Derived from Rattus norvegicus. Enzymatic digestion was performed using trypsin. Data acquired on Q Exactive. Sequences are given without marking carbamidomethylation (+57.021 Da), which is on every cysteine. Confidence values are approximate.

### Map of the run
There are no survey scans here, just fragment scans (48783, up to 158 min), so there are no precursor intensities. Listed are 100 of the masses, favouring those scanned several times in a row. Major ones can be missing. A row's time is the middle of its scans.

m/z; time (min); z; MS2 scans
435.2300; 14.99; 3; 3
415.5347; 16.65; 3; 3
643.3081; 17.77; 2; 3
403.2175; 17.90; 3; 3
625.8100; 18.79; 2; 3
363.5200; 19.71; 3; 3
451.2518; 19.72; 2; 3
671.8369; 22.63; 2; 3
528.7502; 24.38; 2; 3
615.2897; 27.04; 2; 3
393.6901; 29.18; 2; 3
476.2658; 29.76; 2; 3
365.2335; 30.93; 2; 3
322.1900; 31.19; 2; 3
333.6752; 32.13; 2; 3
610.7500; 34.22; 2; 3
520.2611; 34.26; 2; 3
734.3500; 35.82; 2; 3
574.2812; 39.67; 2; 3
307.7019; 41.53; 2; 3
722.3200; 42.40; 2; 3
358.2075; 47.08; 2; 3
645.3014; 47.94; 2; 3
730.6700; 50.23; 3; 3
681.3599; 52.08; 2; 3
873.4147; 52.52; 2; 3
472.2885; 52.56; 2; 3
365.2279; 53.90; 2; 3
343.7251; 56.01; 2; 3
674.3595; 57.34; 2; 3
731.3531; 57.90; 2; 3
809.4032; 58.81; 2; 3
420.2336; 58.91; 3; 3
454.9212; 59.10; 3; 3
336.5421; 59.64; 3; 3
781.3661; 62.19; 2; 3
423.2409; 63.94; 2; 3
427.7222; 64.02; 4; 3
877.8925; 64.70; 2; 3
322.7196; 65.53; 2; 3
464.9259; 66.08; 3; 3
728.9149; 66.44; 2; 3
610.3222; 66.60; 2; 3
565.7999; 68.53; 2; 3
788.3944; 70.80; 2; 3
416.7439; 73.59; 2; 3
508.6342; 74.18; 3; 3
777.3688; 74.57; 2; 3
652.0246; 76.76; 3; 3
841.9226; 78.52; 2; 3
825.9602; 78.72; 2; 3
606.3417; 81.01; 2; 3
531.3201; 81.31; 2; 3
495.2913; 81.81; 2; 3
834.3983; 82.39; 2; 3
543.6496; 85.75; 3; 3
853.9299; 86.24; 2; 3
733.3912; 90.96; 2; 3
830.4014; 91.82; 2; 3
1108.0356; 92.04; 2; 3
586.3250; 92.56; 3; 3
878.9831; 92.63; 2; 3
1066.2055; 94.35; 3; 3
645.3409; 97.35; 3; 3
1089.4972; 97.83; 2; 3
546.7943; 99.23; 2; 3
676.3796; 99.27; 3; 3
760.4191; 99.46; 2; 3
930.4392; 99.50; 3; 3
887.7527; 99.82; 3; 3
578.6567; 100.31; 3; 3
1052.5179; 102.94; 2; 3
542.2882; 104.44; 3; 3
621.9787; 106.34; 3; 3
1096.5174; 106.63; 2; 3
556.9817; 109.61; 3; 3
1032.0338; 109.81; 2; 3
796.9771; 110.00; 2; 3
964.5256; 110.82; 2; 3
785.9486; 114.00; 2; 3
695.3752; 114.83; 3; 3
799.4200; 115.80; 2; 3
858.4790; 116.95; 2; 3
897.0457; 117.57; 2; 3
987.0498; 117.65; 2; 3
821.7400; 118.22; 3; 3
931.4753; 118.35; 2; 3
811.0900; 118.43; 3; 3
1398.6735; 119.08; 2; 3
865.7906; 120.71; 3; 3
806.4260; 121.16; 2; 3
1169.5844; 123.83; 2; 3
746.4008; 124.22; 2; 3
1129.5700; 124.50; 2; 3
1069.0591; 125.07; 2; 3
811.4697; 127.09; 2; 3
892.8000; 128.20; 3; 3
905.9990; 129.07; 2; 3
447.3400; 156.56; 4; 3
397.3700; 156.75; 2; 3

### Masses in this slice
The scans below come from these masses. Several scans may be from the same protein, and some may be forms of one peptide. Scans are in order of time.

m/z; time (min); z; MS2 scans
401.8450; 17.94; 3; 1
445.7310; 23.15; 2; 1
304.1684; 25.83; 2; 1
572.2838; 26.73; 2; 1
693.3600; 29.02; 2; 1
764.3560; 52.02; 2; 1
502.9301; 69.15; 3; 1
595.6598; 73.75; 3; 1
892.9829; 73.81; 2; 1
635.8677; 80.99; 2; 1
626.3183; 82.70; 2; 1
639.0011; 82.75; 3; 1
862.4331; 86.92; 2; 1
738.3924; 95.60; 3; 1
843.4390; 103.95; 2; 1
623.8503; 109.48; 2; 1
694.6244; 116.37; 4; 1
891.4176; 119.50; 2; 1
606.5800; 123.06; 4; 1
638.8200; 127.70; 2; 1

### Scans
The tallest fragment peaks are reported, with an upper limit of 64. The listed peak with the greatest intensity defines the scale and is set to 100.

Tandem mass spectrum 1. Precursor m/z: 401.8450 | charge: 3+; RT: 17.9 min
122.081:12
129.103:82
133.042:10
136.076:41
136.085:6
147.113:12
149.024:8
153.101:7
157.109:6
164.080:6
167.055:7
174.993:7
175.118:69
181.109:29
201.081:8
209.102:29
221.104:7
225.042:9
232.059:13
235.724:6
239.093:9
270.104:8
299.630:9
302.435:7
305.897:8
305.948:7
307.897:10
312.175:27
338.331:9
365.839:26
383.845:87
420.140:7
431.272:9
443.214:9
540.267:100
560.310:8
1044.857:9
Fragment assignments: {"Imm-C(cam)": 133.042, "y1-H2O": 157.109, "y1": 175.118, "a2": 181.109, "b2": 209.102, "y2": 312.175, "y3": 443.214, "y4": 540.267}
Ranking: {"HAASCHPMHR": 0.99}
From: DNA topoisomerase (Top3b, D4A9Z2)

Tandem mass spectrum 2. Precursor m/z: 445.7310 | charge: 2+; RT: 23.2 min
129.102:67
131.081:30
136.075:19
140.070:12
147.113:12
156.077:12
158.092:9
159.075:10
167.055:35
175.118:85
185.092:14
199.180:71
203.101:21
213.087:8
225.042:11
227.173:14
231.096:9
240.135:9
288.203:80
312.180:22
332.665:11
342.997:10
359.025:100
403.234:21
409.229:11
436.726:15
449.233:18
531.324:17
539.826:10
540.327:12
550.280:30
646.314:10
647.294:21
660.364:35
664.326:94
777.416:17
Fragment assignments: {"y1-NH3": 158.092, "y1": 175.118, "a2": 203.101, "b2-H2O": 213.087, "b2": 231.096, "y2": 288.203, "y3": 403.234, "p-H2O^2": 436.726, "y4": 531.324, "y5": 660.364}
Ranking: {"ETEKDLR": 0.99}
From: WASH complex subunit 4 (Washc4, A0ABK0LHS6)

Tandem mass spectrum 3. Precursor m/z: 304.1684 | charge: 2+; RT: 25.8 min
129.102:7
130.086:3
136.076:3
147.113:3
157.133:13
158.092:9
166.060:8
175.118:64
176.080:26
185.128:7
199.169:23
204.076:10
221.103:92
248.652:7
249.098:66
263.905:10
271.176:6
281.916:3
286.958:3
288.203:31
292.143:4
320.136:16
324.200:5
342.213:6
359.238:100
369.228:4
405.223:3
Fragment assignments: none
Ranking: unassigned

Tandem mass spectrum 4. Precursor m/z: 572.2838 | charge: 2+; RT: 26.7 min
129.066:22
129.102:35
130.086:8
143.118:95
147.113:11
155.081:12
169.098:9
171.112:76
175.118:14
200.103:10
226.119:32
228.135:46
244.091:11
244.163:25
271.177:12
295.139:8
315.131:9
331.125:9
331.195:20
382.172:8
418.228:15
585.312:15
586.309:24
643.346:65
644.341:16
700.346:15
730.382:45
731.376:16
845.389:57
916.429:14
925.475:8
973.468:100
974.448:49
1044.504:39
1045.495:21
Fragment assignments: {"internal AG": 129.066, "y1-H2O": 129.102, "y1-NH3": 130.086, "a2": 143.118, "y1": 147.113, "b2": 171.112, "internal AGA": 200.103, "internal PQ": 226.119, "b3": 228.135, "internal GAD": 244.091, "y2": 244.163, "internal AGAD": 315.131, "internal GADS": 331.125, "y3": 331.195, "y4": 418.228, "y6": 643.346, "y7": 730.382, "y8": 845.389, "y9": 916.429, "y10": 973.468, "y11": 1044.504}
Ranking: {"VAGADSPQSSPK": 0.99}
From: Isoleucine--tRNA ligase, mitochondrial (Iars2, A0A0G2K261)

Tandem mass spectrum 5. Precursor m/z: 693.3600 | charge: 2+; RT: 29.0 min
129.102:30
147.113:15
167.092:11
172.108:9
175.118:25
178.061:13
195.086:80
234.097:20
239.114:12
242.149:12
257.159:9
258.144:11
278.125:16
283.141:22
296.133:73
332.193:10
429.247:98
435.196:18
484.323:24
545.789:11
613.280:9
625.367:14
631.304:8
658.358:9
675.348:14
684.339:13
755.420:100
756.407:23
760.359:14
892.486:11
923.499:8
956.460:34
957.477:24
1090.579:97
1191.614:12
Fragment assignments: {"y1-H2O": 129.102, "y1": 147.113, "y2-H2O": 257.159, "y2-NH3": 258.144, "internal PGQ": 283.141, "y3": 332.193, "y4": 429.247, "y6": 625.367, "b6": 631.304, "p-NH3^2": 684.339, "b9": 956.460}
Ranking: {"KGQESTEPVPGQK isolated at M+1": 0.90, "GHTPTHPGALNQR": 0.05}
From: Translation initiation factor eIF2B subunit gamma (Eif2b3, P70541)

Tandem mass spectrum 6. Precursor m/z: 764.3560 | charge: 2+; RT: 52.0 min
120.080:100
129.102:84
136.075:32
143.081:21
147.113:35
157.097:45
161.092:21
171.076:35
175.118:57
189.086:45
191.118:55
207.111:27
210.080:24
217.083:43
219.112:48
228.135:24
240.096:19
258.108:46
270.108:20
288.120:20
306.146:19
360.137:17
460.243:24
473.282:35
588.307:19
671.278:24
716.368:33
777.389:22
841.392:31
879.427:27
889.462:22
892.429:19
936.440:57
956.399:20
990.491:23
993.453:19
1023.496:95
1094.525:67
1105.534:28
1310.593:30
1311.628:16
Fragment assignments: {"Imm-F": 120.080, "y1-H2O": 129.102, "y1": 147.113, "a2": 161.092, "b2-H2O": 171.076, "b2": 189.086, "b3-H2O": 258.108, "y4": 460.243, "y7": 889.462, "y8": 990.491, "y9": 1105.534}
Ranking: {"STSFDTCLRPSEK": 0.99}
From: Myosin phosphatase Rho-interacting protein (Mprip, Q9ERE6)
Probably co-isolated: FASEASGYQDNIAR (2+, m/z 764.85): y1 175.118, b2 219.112, b3 306.146, y4 473.282, y5 588.307, y6 716.368, y7 879.427, y10 1094.525, y12 1310.593

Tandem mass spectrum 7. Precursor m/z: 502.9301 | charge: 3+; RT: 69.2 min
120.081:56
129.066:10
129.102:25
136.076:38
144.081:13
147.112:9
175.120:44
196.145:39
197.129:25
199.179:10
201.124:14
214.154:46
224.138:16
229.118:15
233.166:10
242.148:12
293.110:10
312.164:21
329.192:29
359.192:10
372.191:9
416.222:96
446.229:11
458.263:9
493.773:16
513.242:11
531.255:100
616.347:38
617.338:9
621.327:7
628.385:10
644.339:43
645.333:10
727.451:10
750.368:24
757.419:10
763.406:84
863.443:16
Fragment assignments: {"Imm-Y": 136.076, "y1": 175.120, "internal EV-CO": 201.124, "internal EV": 229.118, "y3-NH3": 312.164, "y3": 329.192, "b3": 359.192, "y4": 416.222, "b4": 458.263, "y5-H2O": 513.242, "y5": 531.255, "b5": 621.327, "y6": 644.339, "b6": 750.368, "y7": 757.419, "b7": 863.443}
Ranking: {"TKEVYELLDSPGR": 0.99}
From: Bifunctional phosphoribosylaminoimidazole carboxylase/phosphoribosylaminoimidazole succinocarboxamide synthetase (Paics, P51583)

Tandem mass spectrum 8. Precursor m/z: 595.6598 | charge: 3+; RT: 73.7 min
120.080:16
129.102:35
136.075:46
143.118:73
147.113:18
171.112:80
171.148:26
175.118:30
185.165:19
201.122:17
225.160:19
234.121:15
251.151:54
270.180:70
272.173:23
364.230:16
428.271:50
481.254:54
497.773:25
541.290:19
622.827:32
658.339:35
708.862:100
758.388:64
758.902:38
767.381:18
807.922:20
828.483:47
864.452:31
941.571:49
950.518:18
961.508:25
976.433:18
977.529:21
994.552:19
Fragment assignments: {"Imm-Y": 136.075, "a2": 143.118, "b2": 171.112, "y1": 175.118, "internal VT": 201.122, "b3": 270.180, "y2": 272.173, "y3": 428.271, "y9^2": 497.773, "y10^2": 541.290, "y12^2": 658.339, "y13^2": 708.862, "y7-NH3": 767.381}
Ranking: {"GIVVTAYSPLGSPDRPR": 0.99}
From: Aldo-keto reductase family 1 member B10 (Akr1b10, G3V786)

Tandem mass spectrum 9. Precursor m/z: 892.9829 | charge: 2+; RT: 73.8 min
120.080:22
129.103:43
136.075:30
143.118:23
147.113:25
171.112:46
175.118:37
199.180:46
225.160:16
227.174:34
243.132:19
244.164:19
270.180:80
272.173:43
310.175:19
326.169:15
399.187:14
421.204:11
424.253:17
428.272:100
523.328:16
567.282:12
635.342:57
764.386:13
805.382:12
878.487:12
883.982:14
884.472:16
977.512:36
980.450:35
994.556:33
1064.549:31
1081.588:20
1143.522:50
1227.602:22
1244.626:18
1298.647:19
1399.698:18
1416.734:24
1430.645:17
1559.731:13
Same neutral mass as scan 8, at another charge and at about the same time. Recurring here: scan 8's b2, b3, y1, y2 and y3.
Fragment assignments: {"Imm-Y": 136.075, "a2": 143.118, "b2": 171.112, "y1": 175.118, "b3": 270.180, "y2": 272.173, "y3": 428.272, "b6-H2O": 523.328, "p-H2O^2": 883.982, "p-NH3^2": 884.472, "y9-NH3": 977.512, "y9": 994.556, "y10-NH3": 1064.549, "y10": 1081.588, "y11-NH3": 1227.602, "y11": 1244.626, "y12-NH3": 1298.647, "y13-NH3": 1399.698, "y13": 1416.734}
Ranking: {"GIVVTAYSPLGSPDRPR": 0.99}
From: Aldo-keto reductase family 1 member B10 (Akr1b10, G3V786)
Probably co-isolated: ILESSLYSEEPVEYK (2+, m/z 893.44): y1 147.113, b2 227.174, y2 310.175, y5 635.342, y6 764.386, y8 980.450, y9 1143.522

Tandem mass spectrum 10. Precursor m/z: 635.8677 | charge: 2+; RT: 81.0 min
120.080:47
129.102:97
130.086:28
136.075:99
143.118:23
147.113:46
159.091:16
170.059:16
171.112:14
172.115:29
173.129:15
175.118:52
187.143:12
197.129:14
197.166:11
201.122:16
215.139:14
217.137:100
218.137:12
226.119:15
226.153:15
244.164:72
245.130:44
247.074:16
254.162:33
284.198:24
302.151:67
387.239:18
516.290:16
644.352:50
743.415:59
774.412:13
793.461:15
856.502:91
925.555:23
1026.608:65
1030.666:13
Fragment assignments: {"internal LG-CO": 143.118, "internal LG": 171.112, "y1": 175.118, "a2": 217.137, "b2": 245.130, "internal LGI": 284.198, "b3": 302.151, "y4": 516.290, "y5": 644.352, "y6": 743.415, "y7": 856.502, "y9": 1026.608}
Ranking: {"MLGILVQNQVR": 0.99}
From: D-glutamate cyclase, mitochondrial (Dglucy, D4A9W3)

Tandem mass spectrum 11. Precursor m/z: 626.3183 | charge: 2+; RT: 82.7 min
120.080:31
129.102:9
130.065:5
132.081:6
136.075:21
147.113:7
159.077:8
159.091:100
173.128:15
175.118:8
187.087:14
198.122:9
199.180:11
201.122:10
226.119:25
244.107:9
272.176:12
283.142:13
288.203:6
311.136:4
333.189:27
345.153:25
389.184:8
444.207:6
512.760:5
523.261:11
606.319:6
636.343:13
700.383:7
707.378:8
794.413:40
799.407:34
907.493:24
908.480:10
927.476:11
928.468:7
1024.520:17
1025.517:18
Fragment assignments: {"y1-H2O": 129.102, "y1": 147.113, "b2": 159.077, "Imm-W": 159.091, "internal IS-CO": 173.128, "internal IS": 201.122, "internal GW": 244.107, "y2": 333.189, "b3": 345.153, "y5": 606.319, "y6": 707.378, "y7": 794.413, "y8": 907.493}
Ranking: {"TGWISTSSVWK": 0.99}
From: Isoleucine--tRNA ligase, mitochondrial (Iars2, A0A0G2K261)

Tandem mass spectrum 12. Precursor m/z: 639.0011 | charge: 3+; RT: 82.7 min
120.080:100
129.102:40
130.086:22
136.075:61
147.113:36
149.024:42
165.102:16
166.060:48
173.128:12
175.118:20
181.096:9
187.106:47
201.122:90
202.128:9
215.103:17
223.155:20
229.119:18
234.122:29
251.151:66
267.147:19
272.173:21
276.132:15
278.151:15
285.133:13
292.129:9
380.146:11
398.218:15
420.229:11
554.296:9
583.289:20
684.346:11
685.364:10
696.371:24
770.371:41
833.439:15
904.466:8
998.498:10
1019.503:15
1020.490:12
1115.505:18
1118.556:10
Fragment assignments: {"Imm-F": 120.080, "y1-H2O": 129.102, "y1-NH3": 130.086, "Imm-Y": 136.075, "y1": 147.113, "internal VD-CO": 187.106, "internal VD": 215.103, "a2": 223.155, "b2": 251.151, "internal FQ": 276.132, "internal HF": 285.133, "b3": 398.218, "y3": 420.229, "y4": 583.289, "b6": 684.346, "y5": 696.371, "y6": 833.439, "y7": 904.466, "y8": 1019.503, "y9": 1118.556}
Ranking: {"IHFQTGLVDAHLYCLK": 0.99}
From: Translation initiation factor eIF2B subunit gamma (Eif2b3, P70541)

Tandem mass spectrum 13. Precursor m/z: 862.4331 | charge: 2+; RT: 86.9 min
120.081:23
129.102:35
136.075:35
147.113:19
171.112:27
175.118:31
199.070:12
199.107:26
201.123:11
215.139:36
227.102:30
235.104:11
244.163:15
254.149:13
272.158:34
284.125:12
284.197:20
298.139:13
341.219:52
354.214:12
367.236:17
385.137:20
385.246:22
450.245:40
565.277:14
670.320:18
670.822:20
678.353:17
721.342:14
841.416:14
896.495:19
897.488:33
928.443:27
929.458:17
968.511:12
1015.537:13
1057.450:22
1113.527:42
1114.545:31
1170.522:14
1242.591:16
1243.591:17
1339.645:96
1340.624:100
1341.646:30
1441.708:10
Fragment assignments: {"Imm-F": 120.081, "Imm-Y": 136.075, "b2": 171.112, "y1": 175.118, "internal GIT-H2O": 254.149, "internal GIT": 272.158, "internal PEG": 284.125, "b3": 284.197, "b4-H2O": 367.236, "b4": 385.246, "y3": 450.245, "y4": 565.277, "y11^2": 670.320, "y11^2 iso1": 670.822, "y5": 678.353, "y6": 841.416, "y7": 928.443, "y9": 1113.527, "y10": 1242.591, "y10 iso1": 1243.591, "y11": 1339.645}
Ranking: {"LGITPEGQSYLDQFR": 0.99}
From: WASH complex subunit 4 (Washc4, A0ABK0LHS6)

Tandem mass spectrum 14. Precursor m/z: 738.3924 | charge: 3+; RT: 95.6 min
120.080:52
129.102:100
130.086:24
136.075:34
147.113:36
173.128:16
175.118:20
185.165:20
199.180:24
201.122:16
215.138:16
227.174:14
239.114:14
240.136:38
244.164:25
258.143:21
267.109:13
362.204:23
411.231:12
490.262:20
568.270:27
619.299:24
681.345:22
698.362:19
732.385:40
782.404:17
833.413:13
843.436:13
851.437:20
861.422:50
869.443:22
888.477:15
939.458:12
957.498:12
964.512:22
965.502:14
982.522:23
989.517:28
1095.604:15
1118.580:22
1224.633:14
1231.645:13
Fragment assignments: {"y1-H2O": 129.102, "y1-NH3": 130.086, "y1": 147.113, "a2": 173.128, "internal LL-CO": 199.180, "b2": 201.122, "internal LT": 215.138, "internal LL": 227.174, "internal TH": 239.114, "y2-NH3": 258.143, "internal HE": 267.109, "y3": 362.204, "y4": 490.262, "b5": 568.270, "y5": 619.299, "b6": 681.345, "y6": 732.385, "b7": 782.404, "y7-H2O": 843.436, "b8-H2O": 851.437, "y7": 861.422, "b8": 869.443, "b9-H2O": 964.512, "b9": 982.522, "y8": 989.517, "b10": 1095.604, "y9": 1118.580, "b11": 1224.633, "y10": 1231.645}
Ranking: {"LSTHELTSLLEKELEQSQK": 0.99}
From: Myosin phosphatase Rho-interacting protein (Mprip, Q9ERE6)

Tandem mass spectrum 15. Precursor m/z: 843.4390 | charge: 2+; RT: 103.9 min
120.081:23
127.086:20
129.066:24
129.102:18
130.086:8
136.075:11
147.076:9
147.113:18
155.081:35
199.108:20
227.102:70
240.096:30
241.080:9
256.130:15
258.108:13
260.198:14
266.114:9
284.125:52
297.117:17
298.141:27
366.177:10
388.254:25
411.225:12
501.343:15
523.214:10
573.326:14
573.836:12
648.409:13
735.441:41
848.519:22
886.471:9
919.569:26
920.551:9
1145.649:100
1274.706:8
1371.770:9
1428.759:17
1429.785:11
Fragment assignments: {"Imm-F": 120.081, "internal GP-CO": 127.086, "internal GA": 129.066, "y1-H2O": 129.102, "y1-NH3": 130.086, "y1": 147.113, "internal GP": 155.081, "internal PE-CO": 199.108, "internal PE": 227.102, "b2-H2O": 240.096, "b2-NH3": 241.080, "b2": 258.108, "y2": 260.198, "internal GPE-H2O": 266.114, "internal GPE": 284.125, "b3-H2O": 297.117, "internal PEA": 298.141, "y4": 388.254, "internal PEAI": 411.225, "y5": 501.343, "b5-H2O": 523.214, "y11^2": 573.326, "y6": 648.409, "y7": 735.441, "y8": 848.519, "y9": 919.569, "y11": 1145.649, "y12": 1274.706, "y13": 1371.770, "y14": 1428.759}
Ranking: {"EQGPEPEAISFLGALK": 0.99}
From: Glucose-6-phosphate exchanger SLC37A2 (Slc37a2, A0ABK0LNH3)

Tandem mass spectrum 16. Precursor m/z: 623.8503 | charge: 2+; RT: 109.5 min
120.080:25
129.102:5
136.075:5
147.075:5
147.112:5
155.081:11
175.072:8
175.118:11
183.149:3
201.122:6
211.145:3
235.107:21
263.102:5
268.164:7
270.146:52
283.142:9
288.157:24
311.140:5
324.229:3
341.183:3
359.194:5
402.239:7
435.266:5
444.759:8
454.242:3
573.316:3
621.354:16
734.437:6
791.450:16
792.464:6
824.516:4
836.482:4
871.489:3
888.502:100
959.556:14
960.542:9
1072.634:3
Fragment assignments: {"Imm-F": 120.080, "a2": 147.075, "internal PG": 155.081, "b2": 175.072, "y1": 175.118, "internal SL": 201.122, "internal PGI": 268.164, "b3-H2O": 270.146, "b3": 288.157, "b4-H2O": 341.183, "b4": 359.194, "y3": 435.266, "y7^2": 444.759, "y4": 621.354, "y5": 734.437, "y6": 791.450, "y7-NH3": 871.489, "y7": 888.502, "y8": 959.556, "y9": 1072.634}
Ranking: {"SSLAPGIWFLR": 0.99}
From: Glucose-6-phosphate exchanger SLC37A2 (Slc37a2, A0ABK0LNH3)

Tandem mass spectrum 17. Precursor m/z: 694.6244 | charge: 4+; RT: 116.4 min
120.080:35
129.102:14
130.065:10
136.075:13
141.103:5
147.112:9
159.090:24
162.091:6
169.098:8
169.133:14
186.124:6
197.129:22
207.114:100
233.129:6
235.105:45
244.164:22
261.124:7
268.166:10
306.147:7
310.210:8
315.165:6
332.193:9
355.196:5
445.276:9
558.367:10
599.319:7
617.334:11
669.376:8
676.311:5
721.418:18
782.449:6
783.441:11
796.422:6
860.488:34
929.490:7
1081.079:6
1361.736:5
Fragment assignments: {"Imm-F": 120.080, "y1-H2O": 129.102, "Imm-Y": 136.075, "internal AP-CO": 141.103, "y1": 147.112, "internal AP": 169.098, "internal PV-CO": 169.133, "internal PV": 197.129, "a2": 207.114, "internal PY-CO": 233.129, "b2": 235.105, "y2": 244.164, "internal PY": 261.124, "internal APV": 268.166, "b3": 306.147, "internal PVL": 310.210, "y3-H2O": 355.196, "y7": 860.488, "y18^2": 1081.079}
Ranking: {"SFAPVLPHLAEEVFQHIPYVKEPK": 0.90}
From: Isoleucine--tRNA ligase, mitochondrial (Iars2, A0A0G2K261)

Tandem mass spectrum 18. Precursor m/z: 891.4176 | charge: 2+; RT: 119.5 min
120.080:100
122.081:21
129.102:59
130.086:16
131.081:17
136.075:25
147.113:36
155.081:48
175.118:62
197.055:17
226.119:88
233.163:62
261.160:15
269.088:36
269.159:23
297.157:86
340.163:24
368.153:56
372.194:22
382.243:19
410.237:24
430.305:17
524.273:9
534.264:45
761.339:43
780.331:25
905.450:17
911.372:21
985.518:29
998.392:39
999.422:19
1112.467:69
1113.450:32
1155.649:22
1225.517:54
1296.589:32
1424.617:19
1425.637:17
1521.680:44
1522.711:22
Fragment assignments: {"Imm-F": 120.080, "internal PG": 155.081, "y1": 175.118, "internal PGA": 226.119, "a2": 233.163, "b2": 261.160, "internal PGAAL": 410.237, "y4": 534.264, "y14^2": 761.339, "y6": 780.331, "y7": 911.372, "y8": 998.392, "y9": 1112.467, "y10": 1225.517, "y11": 1296.589, "y13": 1424.617, "y14": 1521.680}
Ranking: {"FIPGAALNSMMDMLDR": 0.99}
From: Isoleucine--tRNA ligase, mitochondrial (Iars2, A0A0G2K261)

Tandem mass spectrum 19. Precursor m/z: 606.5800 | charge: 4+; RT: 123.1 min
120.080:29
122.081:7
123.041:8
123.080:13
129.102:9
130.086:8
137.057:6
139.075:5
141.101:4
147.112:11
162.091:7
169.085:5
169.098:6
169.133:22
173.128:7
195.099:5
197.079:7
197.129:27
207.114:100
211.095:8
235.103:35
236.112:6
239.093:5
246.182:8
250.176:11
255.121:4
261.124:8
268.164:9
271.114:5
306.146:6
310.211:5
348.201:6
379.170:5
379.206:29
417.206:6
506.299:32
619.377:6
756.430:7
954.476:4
Fragment assignments: {"Imm-F": 120.080, "y1-H2O": 129.102, "y1-NH3": 130.086, "internal AP-CO": 141.101, "y1": 147.112, "internal AP": 169.098, "internal PV-CO": 169.133, "internal PV": 197.129, "a2": 207.114, "b2": 235.103, "y2": 246.182, "internal PY": 261.124, "internal APV": 268.164, "b3": 306.146, "internal PVL": 310.211, "internal LPH": 348.201, "internal QHI": 379.206, "y4": 506.299, "y5": 619.377, "y6": 756.430}
Ranking: {"SFAPVLPHLAEEVFQHIPYVK isolated at M+2": 0.90}
From: Isoleucine--tRNA ligase, mitochondrial (Iars2, A0A0G2K261)

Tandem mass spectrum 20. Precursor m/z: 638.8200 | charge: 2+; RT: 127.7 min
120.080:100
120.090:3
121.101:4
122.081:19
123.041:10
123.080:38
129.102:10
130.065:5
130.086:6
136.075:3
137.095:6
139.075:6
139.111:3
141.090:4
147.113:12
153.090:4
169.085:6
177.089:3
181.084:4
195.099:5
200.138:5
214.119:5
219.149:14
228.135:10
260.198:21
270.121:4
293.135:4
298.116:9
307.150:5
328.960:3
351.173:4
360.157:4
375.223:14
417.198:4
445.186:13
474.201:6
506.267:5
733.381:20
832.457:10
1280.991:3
Fragment assignments: {"Imm-F": 120.080, "y1-H2O": 129.102, "y1-NH3": 130.086, "y1": 147.113, "internal NI-CO": 200.138, "internal VN": 214.119, "internal NI": 228.135, "y2": 260.198, "a2": 270.121, "b2": 298.116, "internal IMD": 360.157, "y3": 375.223, "a3": 417.198, "b3": 445.186, "internal NIMD": 474.201, "y4": 506.267, "y6": 733.381, "y7": 832.457}
Ranking: {"[Gln->pyro-Glu]-QWFVNIMDIK": 0.99}
From: Isoleucine--tRNA ligase, mitochondrial (Iars2, A0A0G2K261)

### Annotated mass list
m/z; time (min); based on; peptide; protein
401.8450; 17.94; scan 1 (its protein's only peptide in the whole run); HAASCHPMHR; Top3b (rests on one peptide)
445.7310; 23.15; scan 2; ETEKDLR; Washc4
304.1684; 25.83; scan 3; no label; -
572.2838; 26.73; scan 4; VAGADSPQSSPK; Iars2
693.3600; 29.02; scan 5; KGQESTEPVPGQK isolated at M+1; Eif2b3
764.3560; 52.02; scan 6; STSFDTCLRPSEK; Mprip
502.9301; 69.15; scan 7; TKEVYELLDSPGR; Paics
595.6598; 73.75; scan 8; GIVVTAYSPLGSPDRPR; Akr1b10
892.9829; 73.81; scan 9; GIVVTAYSPLGSPDRPR; Akr1b10
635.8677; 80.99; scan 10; MLGILVQNQVR; Dglucy
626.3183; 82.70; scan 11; TGWISTSSVWK; Iars2
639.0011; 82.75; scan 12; IHFQTGLVDAHLYCLK; Eif2b3
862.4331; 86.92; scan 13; LGITPEGQSYLDQFR; Washc4
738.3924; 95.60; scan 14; LSTHELTSLLEKELEQSQK; Mprip
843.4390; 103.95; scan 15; EQGPEPEAISFLGALK; Slc37a2
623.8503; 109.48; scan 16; SSLAPGIWFLR; Slc37a2
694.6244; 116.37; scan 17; SFAPVLPHLAEEVFQHIPYVKEPK; Iars2
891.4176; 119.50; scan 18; FIPGAALNSMMDMLDR; Iars2
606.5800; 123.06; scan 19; SFAPVLPHLAEEVFQHIPYVK isolated at M+2; Iars2
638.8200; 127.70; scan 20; [Gln->pyro-Glu]-QWFVNIMDIK; Iars2

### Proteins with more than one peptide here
- Scans 2 and 13: 2 peptides of WASH complex subunit 4 (Washc4, A0ABK0LHS6). These scans cover residues 679-685 and 899-913 of its 1188 residues.
- Scans 4, 11, 17, 18, 19 and 20: 6 peptides of Isoleucine--tRNA ligase, mitochondrial (Iars2, A0A0G2K261). These scans cover residues 45-56, 480-489, 501-516, 833-856 and 861-871 of its 986 residues.
- Scans 5 and 12: 2 peptides of Translation initiation factor eIF2B subunit gamma (Eif2b3, P70541). These scans cover residues 134-146 and 193-208 of its 452 residues.
- Scans 6 and 14: 2 peptides of Myosin phosphatase Rho-interacting protein (Mprip, Q9ERE6). These scans cover residues 505-517 and 674-692 of its 1029 residues.
- Scans 15 and 16: 2 peptides of Glucose-6-phosphate exchanger SLC37A2 (Slc37a2, A0ABK0LNH3). These scans cover residues 3-13 and 278-293 of its 506 residues.